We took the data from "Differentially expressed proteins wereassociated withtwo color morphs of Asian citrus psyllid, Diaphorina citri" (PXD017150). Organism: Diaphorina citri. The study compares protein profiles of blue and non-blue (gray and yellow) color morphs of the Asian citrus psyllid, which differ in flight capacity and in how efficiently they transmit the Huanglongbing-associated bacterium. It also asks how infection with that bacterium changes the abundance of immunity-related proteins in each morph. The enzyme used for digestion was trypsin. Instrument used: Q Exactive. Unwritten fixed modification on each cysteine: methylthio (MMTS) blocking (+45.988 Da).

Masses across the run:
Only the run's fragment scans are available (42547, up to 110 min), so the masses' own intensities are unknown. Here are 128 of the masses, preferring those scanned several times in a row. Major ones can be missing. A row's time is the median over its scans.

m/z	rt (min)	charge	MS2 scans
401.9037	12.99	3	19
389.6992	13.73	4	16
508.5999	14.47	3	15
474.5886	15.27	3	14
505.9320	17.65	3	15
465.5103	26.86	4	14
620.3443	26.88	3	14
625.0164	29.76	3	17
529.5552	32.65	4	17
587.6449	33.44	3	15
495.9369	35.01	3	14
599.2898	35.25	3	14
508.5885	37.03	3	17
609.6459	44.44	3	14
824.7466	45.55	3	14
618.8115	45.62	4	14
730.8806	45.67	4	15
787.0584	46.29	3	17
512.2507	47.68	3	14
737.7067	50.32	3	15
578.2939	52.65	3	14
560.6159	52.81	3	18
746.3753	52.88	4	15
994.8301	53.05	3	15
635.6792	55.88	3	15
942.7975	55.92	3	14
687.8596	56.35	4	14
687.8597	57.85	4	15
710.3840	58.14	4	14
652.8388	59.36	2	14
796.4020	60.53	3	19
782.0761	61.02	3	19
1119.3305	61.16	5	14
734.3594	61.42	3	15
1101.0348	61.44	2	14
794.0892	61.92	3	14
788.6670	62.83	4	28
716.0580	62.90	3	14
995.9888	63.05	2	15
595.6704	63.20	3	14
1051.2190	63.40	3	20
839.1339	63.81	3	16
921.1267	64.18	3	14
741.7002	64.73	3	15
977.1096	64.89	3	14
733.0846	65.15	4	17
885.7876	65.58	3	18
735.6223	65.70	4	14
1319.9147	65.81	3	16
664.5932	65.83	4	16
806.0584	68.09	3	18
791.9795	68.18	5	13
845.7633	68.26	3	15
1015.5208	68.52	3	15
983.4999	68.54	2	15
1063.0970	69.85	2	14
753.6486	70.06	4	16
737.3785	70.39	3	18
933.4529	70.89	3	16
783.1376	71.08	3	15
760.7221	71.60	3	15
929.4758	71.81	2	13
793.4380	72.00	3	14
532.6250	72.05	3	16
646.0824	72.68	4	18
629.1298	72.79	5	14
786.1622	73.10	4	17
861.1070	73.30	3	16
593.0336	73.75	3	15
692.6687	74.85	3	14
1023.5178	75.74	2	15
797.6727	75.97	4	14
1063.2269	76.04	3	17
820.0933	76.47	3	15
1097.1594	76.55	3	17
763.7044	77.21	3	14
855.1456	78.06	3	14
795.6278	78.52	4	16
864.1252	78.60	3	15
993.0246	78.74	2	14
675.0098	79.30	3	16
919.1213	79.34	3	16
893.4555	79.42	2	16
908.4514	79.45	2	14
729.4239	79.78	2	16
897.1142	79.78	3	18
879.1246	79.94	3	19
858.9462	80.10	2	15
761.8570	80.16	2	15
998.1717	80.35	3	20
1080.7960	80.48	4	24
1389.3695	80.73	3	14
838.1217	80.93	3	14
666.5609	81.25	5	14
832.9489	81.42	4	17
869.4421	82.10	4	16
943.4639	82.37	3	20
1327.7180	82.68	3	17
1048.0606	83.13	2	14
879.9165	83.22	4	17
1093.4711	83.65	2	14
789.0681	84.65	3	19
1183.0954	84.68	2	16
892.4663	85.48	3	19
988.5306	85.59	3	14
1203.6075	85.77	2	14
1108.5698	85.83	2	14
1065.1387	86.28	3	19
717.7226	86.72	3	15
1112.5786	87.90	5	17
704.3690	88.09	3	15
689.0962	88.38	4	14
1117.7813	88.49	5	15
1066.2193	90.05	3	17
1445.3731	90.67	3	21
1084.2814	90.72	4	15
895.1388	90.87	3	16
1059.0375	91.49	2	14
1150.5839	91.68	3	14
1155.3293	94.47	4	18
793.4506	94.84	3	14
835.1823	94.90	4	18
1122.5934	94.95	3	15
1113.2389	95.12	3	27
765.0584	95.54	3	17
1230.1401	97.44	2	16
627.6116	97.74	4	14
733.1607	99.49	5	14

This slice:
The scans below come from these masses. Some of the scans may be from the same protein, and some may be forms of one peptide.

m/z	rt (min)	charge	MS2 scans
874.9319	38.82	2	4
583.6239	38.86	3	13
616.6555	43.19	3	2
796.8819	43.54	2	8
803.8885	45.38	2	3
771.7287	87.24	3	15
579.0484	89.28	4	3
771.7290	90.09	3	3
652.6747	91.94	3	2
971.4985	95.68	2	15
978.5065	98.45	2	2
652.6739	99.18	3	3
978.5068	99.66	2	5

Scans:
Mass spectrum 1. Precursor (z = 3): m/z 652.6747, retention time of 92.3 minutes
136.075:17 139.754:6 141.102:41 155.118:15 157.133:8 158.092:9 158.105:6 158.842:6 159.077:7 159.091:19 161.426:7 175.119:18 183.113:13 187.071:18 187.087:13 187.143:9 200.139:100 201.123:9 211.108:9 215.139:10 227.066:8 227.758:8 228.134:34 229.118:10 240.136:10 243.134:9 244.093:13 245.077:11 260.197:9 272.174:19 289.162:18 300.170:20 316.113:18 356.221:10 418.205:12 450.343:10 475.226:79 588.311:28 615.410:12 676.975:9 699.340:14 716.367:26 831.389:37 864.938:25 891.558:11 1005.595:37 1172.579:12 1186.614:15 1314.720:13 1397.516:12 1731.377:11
Ions assigned: no ion series assigned
Possible sequences: not identified

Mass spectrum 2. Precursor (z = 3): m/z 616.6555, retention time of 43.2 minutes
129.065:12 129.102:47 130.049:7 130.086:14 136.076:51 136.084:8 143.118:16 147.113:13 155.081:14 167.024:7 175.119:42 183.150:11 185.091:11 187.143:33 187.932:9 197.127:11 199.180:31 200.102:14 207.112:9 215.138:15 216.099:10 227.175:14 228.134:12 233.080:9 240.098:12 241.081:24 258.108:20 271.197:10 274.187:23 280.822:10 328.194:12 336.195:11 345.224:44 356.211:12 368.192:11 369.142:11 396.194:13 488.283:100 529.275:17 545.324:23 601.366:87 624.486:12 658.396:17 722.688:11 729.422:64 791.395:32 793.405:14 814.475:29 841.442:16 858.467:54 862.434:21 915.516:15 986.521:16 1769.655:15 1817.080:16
Ions assigned:
- y4, 488.283
- y5, 601.366
- y6, 729.422
- y7, 858.467
- immonium Y, 136.076
- y3, 345.224
- y1, 175.119
- b7, 791.395
- y2, 274.187
- b8, 862.434
- int QE, 258.108
- y7-NH3, 841.442
- y8, 986.521
- int AQ, 200.102
- b7^2, 396.194
- y3-NH3, 328.194
- int QE-H2O, 240.098
- int GA, 129.065
- y6-H2O^2, 356.211
Possible sequences:
* LKGAYEEAQEQLE[Methyl]AVR [90%]
From: Myosin heavy chain, muscle-like (LOC103512418, A0A3Q0IZQ4)

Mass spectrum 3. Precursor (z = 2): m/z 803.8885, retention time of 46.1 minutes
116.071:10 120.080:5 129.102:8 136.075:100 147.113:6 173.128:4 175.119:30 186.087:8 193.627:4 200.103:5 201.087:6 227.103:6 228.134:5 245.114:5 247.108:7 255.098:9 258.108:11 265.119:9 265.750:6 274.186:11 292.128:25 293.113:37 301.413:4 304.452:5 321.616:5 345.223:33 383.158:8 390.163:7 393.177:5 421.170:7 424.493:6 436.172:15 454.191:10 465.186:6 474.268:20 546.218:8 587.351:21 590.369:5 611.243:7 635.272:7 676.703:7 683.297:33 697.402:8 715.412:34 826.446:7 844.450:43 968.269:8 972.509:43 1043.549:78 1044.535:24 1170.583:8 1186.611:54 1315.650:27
Compared with scan 2, the neutral mass is about 241.18 Da lighter. The peaks in common include scan 2's y1, y2 and y3.
Ions assigned:
- immonium Y, 136.075
- y9, 1043.549
- y10, 1186.611
- y8, 972.509
- y7, 844.450
- int YE, 293.113
- y6, 715.412
- y3, 345.223
- y1, 175.119
- y11, 1315.650
- b3, 292.128
- y5, 587.351
- y4, 474.268
- int YEE[Methyl], 436.172
- y2, 274.186
- int QE, 258.108
- int YE-CO, 265.119
- b5-H2O, 546.218
- y6-H2O, 697.402
- b4, 421.170
- y7-H2O, 826.446
- b6, 635.272
- int EA, 201.087
- a4, 393.177
- int AQ, 200.103
Possible sequences:
* GAYEE[Methyl]AQEQLEAVR [90%]
From: Myosin heavy chain, muscle-like (LOC103512418, A0A3Q0IZQ4)

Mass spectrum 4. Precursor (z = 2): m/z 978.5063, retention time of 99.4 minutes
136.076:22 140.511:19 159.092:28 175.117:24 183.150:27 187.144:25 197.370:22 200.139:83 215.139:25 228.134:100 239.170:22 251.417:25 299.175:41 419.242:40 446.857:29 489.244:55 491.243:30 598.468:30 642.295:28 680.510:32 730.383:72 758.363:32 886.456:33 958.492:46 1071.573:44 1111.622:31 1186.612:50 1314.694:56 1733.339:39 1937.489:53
Ions assigned:
- b2, 228.134
- a2, 200.139
- y7, 730.383
- y12, 1314.694
- y5, 489.244
- y11, 1186.612
- y9, 958.492
- y10, 1071.573
- b3, 299.175
- b9-NH3^2, 491.243
- y1, 175.117
Possible sequences:
* NLADEVKDLLDQIGE[Methyl]GGR [85%]
From: Myosin heavy chain, muscle-like (LOC103512418, A0A3Q0IZQ4)

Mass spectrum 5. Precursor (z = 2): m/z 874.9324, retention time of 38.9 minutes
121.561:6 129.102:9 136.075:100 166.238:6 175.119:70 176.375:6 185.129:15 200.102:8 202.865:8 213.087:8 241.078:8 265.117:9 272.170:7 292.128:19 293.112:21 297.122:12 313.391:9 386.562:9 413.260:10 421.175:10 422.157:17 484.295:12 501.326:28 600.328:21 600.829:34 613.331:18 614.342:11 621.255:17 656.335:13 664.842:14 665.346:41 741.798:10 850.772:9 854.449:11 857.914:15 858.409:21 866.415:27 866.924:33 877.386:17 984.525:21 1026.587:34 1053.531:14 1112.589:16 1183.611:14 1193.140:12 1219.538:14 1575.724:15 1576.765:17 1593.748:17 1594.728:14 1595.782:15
Relative to scan 3, this peptide measures about 142.09 Da heavier. Shared peaks include that scan's b3, b4 and y1.
Ions assigned:
- immonium Y, 136.075
- y1, 175.119
- prec-NH3^2+i, 866.924
- y4, 501.326
- prec-NH3^2, 866.415
- y10^2, 600.328
- b3, 292.128
- y5-NH3, 613.331
- int YEE, 422.157
- b6, 621.255
- y11^2, 664.842
- y11-NH3^2, 656.335
- y4-NH3, 484.295
- b4, 421.175
- y3-NH3, 413.260
Possible sequences:
* GAYEEAQEQLEAVRR [90%]
From: Myosin heavy chain, muscle-like (LOC103512418, A0A3Q0IZQ4)

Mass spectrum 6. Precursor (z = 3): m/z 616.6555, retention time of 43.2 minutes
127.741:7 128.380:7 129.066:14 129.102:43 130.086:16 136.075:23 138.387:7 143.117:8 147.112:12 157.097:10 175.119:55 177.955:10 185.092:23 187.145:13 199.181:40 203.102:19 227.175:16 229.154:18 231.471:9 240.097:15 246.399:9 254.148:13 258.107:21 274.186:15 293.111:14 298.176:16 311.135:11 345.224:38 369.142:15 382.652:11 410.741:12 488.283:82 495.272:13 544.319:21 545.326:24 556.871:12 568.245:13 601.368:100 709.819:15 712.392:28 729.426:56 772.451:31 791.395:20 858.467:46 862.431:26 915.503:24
Same precursor as scan 2 and at about the same time. Shared peaks include that scan's b8, y1, y2, y3, y4, y5, y6 and y7.
Ions assigned:
- y5, 601.368
- y4, 488.283
- y6, 729.426
- y1, 175.119
- y7, 858.467
- y3, 345.224
- y6-NH3, 712.392
- b8, 862.431
- immonium Y, 136.075
- int QE, 258.107
- b7, 791.395
- int QE-H2O, 240.097
- y2, 274.186
- int GA, 129.066
- int YE, 293.111
Possible sequences:
* LKGAYEEAQEQLE[Methyl]AVR [90%]
From: Myosin heavy chain, muscle-like (LOC103512418, A0A3Q0IZQ4)

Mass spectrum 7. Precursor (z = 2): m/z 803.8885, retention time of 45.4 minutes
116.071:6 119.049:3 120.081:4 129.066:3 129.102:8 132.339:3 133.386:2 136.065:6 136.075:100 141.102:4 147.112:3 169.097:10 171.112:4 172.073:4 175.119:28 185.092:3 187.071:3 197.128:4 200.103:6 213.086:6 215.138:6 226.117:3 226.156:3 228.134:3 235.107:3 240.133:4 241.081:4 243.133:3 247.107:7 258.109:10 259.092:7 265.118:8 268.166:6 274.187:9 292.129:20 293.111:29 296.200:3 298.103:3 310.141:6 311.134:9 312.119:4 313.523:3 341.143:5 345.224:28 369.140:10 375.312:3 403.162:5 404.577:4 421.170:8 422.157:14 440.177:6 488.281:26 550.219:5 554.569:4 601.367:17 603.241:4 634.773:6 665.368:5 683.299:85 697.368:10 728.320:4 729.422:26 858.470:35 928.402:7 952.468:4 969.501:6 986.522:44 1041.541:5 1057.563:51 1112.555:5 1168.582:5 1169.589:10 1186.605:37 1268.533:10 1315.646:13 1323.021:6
Same precursor as scan 3. A modification may sit on another residue here, which would move the fragments between the two sites. Recurring here: that scan's b3, b4, y1, y2, y3, y10 and y11.
Ions assigned:
- immonium Y, 136.075
- y9, 1057.563
- y8, 986.522
- y10, 1186.605
- y7, 858.470
- int YE, 293.111
- y3, 345.224
- y1, 175.119
- y4, 488.281
- y6, 729.422
- b3, 292.129
- y5, 601.367
- int YEE, 422.157
- y11, 1315.646
- y10-NH3, 1169.589
- int QE, 258.109
- y2, 274.187
- b4, 421.170
- int YE-CO, 265.118
- int EE, 259.092
- y8-NH3, 969.501
- int AQ, 200.103
- b5, 550.219
- y10-H2O, 1168.582
- b4-H2O, 403.162
- b6-H2O, 603.241
- int EE-H2O, 241.081
- int AV, 171.112
- b2, 129.066
- int AY, 235.107
Possible sequences:
* GAYEEAQEQLE[Methyl]AVR [90%]
From: Myosin heavy chain, muscle-like (LOC103512418, A0A3Q0IZQ4)

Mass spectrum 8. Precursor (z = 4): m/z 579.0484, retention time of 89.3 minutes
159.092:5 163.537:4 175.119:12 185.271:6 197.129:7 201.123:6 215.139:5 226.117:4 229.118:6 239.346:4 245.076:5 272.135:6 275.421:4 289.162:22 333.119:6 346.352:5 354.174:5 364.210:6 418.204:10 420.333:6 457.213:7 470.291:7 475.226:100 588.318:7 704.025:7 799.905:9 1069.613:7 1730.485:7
Ions assigned:
- y5, 475.226
- y3, 289.162
- y1, 175.119
- y4, 418.204
- y5-H2O, 457.213
- y3-NH3, 272.135
- int EV-CO, 201.123
- int EV, 229.118
- b3-H2O, 354.174
- int DE, 245.076
Possible sequences:
* ENKNLADEVKDLLDQIGEGGR [90%]
From: Myosin heavy chain, muscle-like (LOC103512418, A0A3Q0IZQ4)

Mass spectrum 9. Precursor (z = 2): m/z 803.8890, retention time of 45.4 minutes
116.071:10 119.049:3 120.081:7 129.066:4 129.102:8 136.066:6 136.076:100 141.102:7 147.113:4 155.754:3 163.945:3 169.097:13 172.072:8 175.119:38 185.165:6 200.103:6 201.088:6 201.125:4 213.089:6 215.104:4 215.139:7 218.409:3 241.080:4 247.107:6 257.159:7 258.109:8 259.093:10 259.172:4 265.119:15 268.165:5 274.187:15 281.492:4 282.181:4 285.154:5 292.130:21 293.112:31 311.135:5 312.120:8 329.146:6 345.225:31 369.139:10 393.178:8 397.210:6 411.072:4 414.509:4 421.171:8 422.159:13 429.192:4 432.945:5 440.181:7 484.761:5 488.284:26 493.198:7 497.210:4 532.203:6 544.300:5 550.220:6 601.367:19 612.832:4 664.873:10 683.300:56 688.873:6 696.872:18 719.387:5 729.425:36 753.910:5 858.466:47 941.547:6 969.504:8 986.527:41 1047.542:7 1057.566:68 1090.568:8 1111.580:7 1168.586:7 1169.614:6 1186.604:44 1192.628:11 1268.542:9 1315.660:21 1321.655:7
Same precursor as scan 3. A modification may sit on another residue here, which would move the fragments between the two sites. Recurring here: scan 3's b3, b4, y1, y2, y3, y10 and y11.
Ions assigned:
- immonium Y, 136.076
- y9, 1057.566
- y7, 858.466
- y10, 1186.604
- y8, 986.527
- y1, 175.119
- y6, 729.425
- y3, 345.225
- int YE, 293.112
- y4, 488.284
- y11, 1315.660
- b3, 292.130
- y5, 601.367
- y2, 274.187
- int YE-CO, 265.119
- int YEE, 422.159
- int EE, 259.093
- a4, 393.178
- b4, 421.171
- int QE, 258.109
- y8-NH3, 969.504
- y10-H2O, 1168.586
- y2-NH3, 257.159
- int EAQ, 329.146
- int EA, 201.088
- b5-H2O, 532.203
- int AQ, 200.103
- b5, 550.220
- int EAQ-H2O, 311.135
- y8-H2O^2, 484.761
- b2, 129.066
- int EE-H2O, 241.080
- int E[Methyl]A, 215.104
Possible sequences:
* GAYEEAQEQLE[Methyl]AVR [90%]
From: Myosin heavy chain, muscle-like (LOC103512418, A0A3Q0IZQ4)

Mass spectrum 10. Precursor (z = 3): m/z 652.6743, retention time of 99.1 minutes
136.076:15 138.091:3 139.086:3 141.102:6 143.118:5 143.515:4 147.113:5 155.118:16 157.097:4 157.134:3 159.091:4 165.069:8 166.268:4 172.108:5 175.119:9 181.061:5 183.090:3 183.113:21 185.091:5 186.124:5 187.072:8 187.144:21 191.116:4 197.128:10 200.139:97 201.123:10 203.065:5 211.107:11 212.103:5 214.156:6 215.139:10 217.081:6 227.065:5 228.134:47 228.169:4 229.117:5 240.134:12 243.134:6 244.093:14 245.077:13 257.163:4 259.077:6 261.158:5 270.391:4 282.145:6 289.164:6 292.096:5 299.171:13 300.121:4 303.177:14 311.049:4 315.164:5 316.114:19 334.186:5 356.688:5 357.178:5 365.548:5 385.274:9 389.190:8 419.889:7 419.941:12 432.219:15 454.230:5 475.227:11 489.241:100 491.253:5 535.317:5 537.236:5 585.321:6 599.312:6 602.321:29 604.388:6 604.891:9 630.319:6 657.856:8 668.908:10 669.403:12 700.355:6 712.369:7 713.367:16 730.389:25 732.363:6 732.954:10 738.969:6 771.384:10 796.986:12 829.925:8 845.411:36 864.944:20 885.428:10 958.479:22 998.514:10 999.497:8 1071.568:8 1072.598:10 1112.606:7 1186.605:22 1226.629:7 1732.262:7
The same neutral mass as scan 4, in a different charge state and at about the same time. The peaks in common include scan 4's b2, b3, y1, y5, y7, y9, y10 and y11.
Ions assigned:
- y5, 489.241
- a2, 200.139
- b2, 228.134
- y8, 845.411
- y6, 602.321
- y7, 730.389
- y9, 958.479
- y11, 1186.605
- y16^2, 864.944
- int ADE, 316.114
- y7-NH3, 713.367
- y4, 432.219
- int DQ, 244.093
- b3, 299.171
- int DE, 245.077
- b2-NH3, 211.107
- b9, 998.514
- b8, 885.428
- int EV-CO, 201.123
- y1, 175.119
- int AD, 187.072
- y12^2, 657.856
- y10, 1071.568
- b11, 1226.629
- y7-H2O, 712.369
- y3, 289.164
- int DE-CO, 217.081
- b3-NH3, 282.145
- int DE-H2O, 227.065
- b9-NH3^2, 491.253
- y7-H2O^2, 356.688
- y7-NH3^2, 357.178
- int EV, 229.117
- int VK, 228.169
Possible sequences:
* NLADEVKDLLDQIGE[Methyl]GGR [75%]
From: Myosin heavy chain, muscle-like (LOC103512418, A0A3Q0IZQ4), if the peptide is right

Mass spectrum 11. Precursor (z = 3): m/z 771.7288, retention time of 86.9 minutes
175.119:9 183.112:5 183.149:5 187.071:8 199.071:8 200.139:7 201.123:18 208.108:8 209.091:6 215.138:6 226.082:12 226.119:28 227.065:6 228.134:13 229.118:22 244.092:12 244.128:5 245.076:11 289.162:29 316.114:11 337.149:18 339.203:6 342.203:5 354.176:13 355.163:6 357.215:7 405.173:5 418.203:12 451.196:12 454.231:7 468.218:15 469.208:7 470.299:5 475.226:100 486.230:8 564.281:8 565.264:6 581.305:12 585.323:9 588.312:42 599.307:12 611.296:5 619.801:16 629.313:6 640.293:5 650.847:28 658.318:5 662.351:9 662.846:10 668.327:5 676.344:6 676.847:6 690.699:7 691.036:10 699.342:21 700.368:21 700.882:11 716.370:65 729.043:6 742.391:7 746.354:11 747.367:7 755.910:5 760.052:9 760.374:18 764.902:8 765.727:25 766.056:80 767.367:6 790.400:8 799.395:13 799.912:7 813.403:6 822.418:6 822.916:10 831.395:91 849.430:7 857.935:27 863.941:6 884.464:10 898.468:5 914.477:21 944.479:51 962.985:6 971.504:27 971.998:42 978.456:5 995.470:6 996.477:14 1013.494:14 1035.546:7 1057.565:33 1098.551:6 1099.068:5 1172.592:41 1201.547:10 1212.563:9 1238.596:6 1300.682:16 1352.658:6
Same neutral mass as scan 8, in a different charge state, but 2 min earlier. Shared peaks include scan 8's y1, y3, y4 and y5.
Ions assigned:
- y5, 475.226
- y8, 831.395
- prec-NH3^3, 766.056
- y7, 716.370
- y9, 944.479
- y18^2+i, 971.998
- y6, 588.312
- y11, 1172.592
- y10, 1057.565
- y3, 289.162
- y12^2, 650.847
- y16^2, 857.935
- y18^2, 971.504
- prec-H2O^3, 765.727
- int EV, 229.118
- y7-NH3, 699.342
- y17^2, 914.477
- int EV-CO, 201.123
- y12, 1300.682
- b11-H2O^2, 619.801
- b4-H2O, 468.218
- b9, 1013.494
- b3-H2O, 354.176
- int NL, 228.134
- b2-H2O, 226.082
- y4, 418.203
- b2, 244.092
- b5-H2O, 581.305
- b5, 599.307
- int ADE, 316.114
- int DE, 245.076
- y19^3+i, 691.036
- y15^2+i, 822.916
- y1, 175.119
- y14^2, 764.902
- b14-H2O^2, 790.400
- int AD, 187.071
- b4, 486.230
- y19^3, 690.699
- y16-NH3^2, 849.430
- y19^2, 1035.546
- int NL-CO, 200.139
- int EVK, 357.215
- b4-NH3, 469.208
- b7-H2O, 767.367
- b9-H2O, 995.470
- y15^2, 822.418
- b12-H2O^2+i, 676.847
- b12-NH3, 1352.658
- b2-NH3, 227.065
- b12-H2O^2, 676.344
- b3-NH3, 355.163
- int EVK-H2O, 339.203
- y18-NH3^2, 962.985
- y15-H2O^2, 813.403
- b11-H2O, 1238.596
- int DLL, 342.203
- int KDLL, 470.299
- int KD, 244.128
Possible sequences:
* ENKNLADEVKDLLDQIGEGGR [99%]
From: Myosin heavy chain, muscle-like (LOC103512418, A0A3Q0IZQ4)

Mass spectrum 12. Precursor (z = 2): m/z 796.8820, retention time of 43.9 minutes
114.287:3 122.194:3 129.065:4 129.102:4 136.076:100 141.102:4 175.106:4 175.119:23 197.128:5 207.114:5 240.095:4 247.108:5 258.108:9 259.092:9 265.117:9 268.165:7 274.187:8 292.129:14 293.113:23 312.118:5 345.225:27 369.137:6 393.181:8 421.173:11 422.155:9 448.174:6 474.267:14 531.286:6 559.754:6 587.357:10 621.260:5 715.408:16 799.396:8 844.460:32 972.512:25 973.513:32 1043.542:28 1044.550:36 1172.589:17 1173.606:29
Relative to scan 3, this peptide measures about 14.01 Da lighter. The peaks in common include scan 3's y2, y3, y4, y5, y6, y7, y8 and y9. Shifted by that mass: that scan's b6 to 621.260, y10 to 1172.589.
Ions assigned:
- immonium Y, 136.076
- y9+i, 1044.550
- y7, 844.460
- y9, 1043.542
- y3, 345.225
- y8, 972.512
- y1, 175.119
- int YE, 293.113
- y10, 1172.589
- y6, 715.408
- y4, 474.267
- b3, 292.129
- b4, 421.173
- y5, 587.357
- int EE, 259.092
- int YE-CO, 265.117
- int QE, 258.108
- int YEE, 422.155
- y2, 274.187
- b6, 621.260
- b2, 129.065
Possible sequences:
* GAYEEAQEQLEAVR [99%]
From: Myosin heavy chain, muscle-like (LOC103512418, A0A3Q0IZQ4)

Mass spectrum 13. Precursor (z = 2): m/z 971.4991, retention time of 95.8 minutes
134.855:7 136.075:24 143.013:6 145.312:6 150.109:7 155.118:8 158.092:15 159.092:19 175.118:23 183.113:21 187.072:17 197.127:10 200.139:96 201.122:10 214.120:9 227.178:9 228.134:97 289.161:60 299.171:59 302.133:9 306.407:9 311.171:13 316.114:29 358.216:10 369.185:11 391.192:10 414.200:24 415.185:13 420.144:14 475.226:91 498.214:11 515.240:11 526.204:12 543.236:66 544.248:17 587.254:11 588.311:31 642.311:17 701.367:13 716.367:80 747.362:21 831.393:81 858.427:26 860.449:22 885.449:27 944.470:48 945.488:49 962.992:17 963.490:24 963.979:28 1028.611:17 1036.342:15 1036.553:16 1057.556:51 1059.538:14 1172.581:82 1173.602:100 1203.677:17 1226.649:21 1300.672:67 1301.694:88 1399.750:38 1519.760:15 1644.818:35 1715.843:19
Compared with scan 4, the neutral mass is about 14.01 Da lighter. Recurring here: scan 4's b2, b3 and y1. Shifted by that mass: scan 4's y5 to 475.226, y7 to 716.367, y9 to 944.470, y10 to 1057.556, y11 to 1172.581.
Ions assigned:
- b2, 228.134
- a2, 200.139
- y5, 475.226
- y11, 1172.581
- y8, 831.393
- y7, 716.367
- y12, 1300.672
- b5, 543.236
- y3, 289.161
- b3, 299.171
- y10, 1057.556
- y9, 944.470
- y13, 1399.750
- y6, 588.311
- int ADE, 316.114
- b8, 885.449
- prec-NH3^2+i, 963.490
- b4, 414.200
- y1, 175.118
- b11, 1226.649
- int AD, 187.072
- b6, 642.311
- prec-NH3^2, 962.992
- y1-NH3, 158.092
- b5-NH3, 526.204
Possible sequences:
* NLADEVKDLLDQIGEGGR [99%]
From: Myosin heavy chain, muscle-like (LOC103512418, A0A3Q0IZQ4)

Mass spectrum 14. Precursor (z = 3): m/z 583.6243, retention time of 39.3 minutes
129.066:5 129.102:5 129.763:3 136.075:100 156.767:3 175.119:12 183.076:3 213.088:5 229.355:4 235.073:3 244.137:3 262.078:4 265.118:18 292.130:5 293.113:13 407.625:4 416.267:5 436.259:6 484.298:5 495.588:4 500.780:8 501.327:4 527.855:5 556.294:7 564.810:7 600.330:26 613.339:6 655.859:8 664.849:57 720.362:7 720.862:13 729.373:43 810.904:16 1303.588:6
The same neutral mass as scan 5, in a different charge state and at about the same time. The peaks in common include that scan's b3, y1, y4, y10^2 and y11^2.
Ions assigned:
- immonium Y, 136.075
- y11^2, 664.849
- y12^2, 729.373
- y10^2, 600.330
- int YE-CO, 265.118
- y13^2, 810.904
- int YE, 293.113
- y12-NH3^2, 720.862
- y1, 175.119
- y8^2, 500.780
- y9-NH3^2, 556.294
- y9^2, 564.810
- y12-H2O^2, 720.362
- y5-NH3, 613.339
- y7^2, 436.259
- y4-NH3, 484.298
- b2, 129.066
- b3, 292.130
- y4, 501.327
Possible sequences:
* GAYEEAQEQLEAVRR [99%]
From: Myosin heavy chain, muscle-like (LOC103512418, A0A3Q0IZQ4)

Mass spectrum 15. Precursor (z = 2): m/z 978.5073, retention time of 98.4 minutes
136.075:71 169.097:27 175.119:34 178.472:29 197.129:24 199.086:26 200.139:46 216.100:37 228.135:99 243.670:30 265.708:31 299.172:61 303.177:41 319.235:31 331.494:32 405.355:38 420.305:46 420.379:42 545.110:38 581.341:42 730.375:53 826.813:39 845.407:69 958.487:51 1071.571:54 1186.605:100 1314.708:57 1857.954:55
Same precursor as scan 4. Recurring here: scan 4's b2, b3, y1, y7, y9, y10, y11 and y12.
Ions assigned:
- y11, 1186.605
- b2, 228.135
- y8, 845.407
- b3, 299.172
- y12, 1314.708
- y10, 1071.571
- y7, 730.375
- y9, 958.487
- a2, 200.139
- y1, 175.119
Possible sequences:
* NLADEVKDLLDQIGE[Methyl]GGR [80%]
* NLADEVKDLLDQIGEGGR[Methyl] [5%]
Same sequence; the site is what is uncertain.
From: Myosin heavy chain, muscle-like (LOC103512418, A0A3Q0IZQ4)

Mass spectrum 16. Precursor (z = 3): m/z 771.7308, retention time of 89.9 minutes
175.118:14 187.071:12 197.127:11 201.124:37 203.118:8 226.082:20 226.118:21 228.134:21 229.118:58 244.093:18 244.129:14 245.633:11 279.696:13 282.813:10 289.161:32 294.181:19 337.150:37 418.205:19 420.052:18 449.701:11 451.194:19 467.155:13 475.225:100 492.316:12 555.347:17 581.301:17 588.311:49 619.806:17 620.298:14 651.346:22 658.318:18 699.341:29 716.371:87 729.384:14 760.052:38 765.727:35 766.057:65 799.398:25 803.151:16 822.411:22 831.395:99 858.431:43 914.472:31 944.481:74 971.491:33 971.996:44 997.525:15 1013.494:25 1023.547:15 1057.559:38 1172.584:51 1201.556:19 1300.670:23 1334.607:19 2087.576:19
The same precursor as scan 11, but 3 min later. The peaks in common include that scan's y8, y9, y10, y11, y12, y15^2, y17^2 and y18^2.
Ions assigned:
- y5, 475.225
- y8, 831.395
- y7, 716.371
- y9, 944.481
- prec-NH3^3, 766.057
- int EV, 229.118
- y11, 1172.584
- y6, 588.311
- y18^2+i, 971.996
- y10, 1057.559
- int EV-CO, 201.124
- prec-H2O^3, 765.727
- y18^2, 971.491
- y3, 289.161
- y17^2, 914.472
- y7-NH3, 699.341
- b9, 1013.494
- b14^2, 799.398
- y12, 1300.670
- y15^2, 822.411
- int NL, 228.134
- b2-H2O, 226.082
- y4, 418.205
- b2, 244.093
- b11-H2O^2, 619.806
- b5-H2O, 581.301
- y1, 175.118
- b11-NH3^2, 620.298
- int KD, 244.129
- int AD, 187.071
Possible sequences:
* ENKNLADEVKDLLDQIGEGGR [99%]
From: Myosin heavy chain, muscle-like (LOC103512418, A0A3Q0IZQ4)

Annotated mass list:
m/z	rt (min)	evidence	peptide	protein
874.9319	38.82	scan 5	GAYEEAQEQLEAVRR	Myosin heavy chain, muscle-like (A0A3Q0IZQ4)
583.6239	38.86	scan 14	GAYEEAQEQLEAVRR	Myosin heavy chain, muscle-like (A0A3Q0IZQ4)
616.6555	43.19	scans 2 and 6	LKGAYEEAQEQLE[Methyl]AVR	Myosin heavy chain, muscle-like (A0A3Q0IZQ4)
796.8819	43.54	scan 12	GAYEEAQEQLEAVR	Myosin heavy chain, muscle-like (A0A3Q0IZQ4)
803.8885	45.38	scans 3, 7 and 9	GAYEEAQEQLE[Methyl]AVR	Myosin heavy chain, muscle-like (A0A3Q0IZQ4)
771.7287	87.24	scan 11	ENKNLADEVKDLLDQIGEGGR	Myosin heavy chain, muscle-like (A0A3Q0IZQ4)
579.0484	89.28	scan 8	ENKNLADEVKDLLDQIGEGGR	Myosin heavy chain, muscle-like (A0A3Q0IZQ4)
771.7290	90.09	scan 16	ENKNLADEVKDLLDQIGEGGR	Myosin heavy chain, muscle-like (A0A3Q0IZQ4)
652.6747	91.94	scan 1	unassigned	-
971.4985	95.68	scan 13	NLADEVKDLLDQIGEGGR	Myosin heavy chain, muscle-like (A0A3Q0IZQ4)
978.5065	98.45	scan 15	NLADEVKDLLDQIGE[Methyl]GGR (site uncertain)	Myosin heavy chain, muscle-like (A0A3Q0IZQ4)
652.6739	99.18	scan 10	NLADEVKDLLDQIGE[Methyl]GGR (uncertain)	Myosin heavy chain, muscle-like (A0A3Q0IZQ4), if the peptide is right
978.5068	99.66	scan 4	NLADEVKDLLDQIGE[Methyl]GGR	Myosin heavy chain, muscle-like (A0A3Q0IZQ4)

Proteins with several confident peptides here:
- Scans 2, 3, 4, 5, 6, 7, 8, 9, 11, 12, 13, 14, 15 and 16: 5 peptides of Myosin heavy chain, muscle-like (LOC103512418, A0A3Q0IZQ4). These scans cover residues 790-827 of its 1228 residues. Scan 10 may belong here too.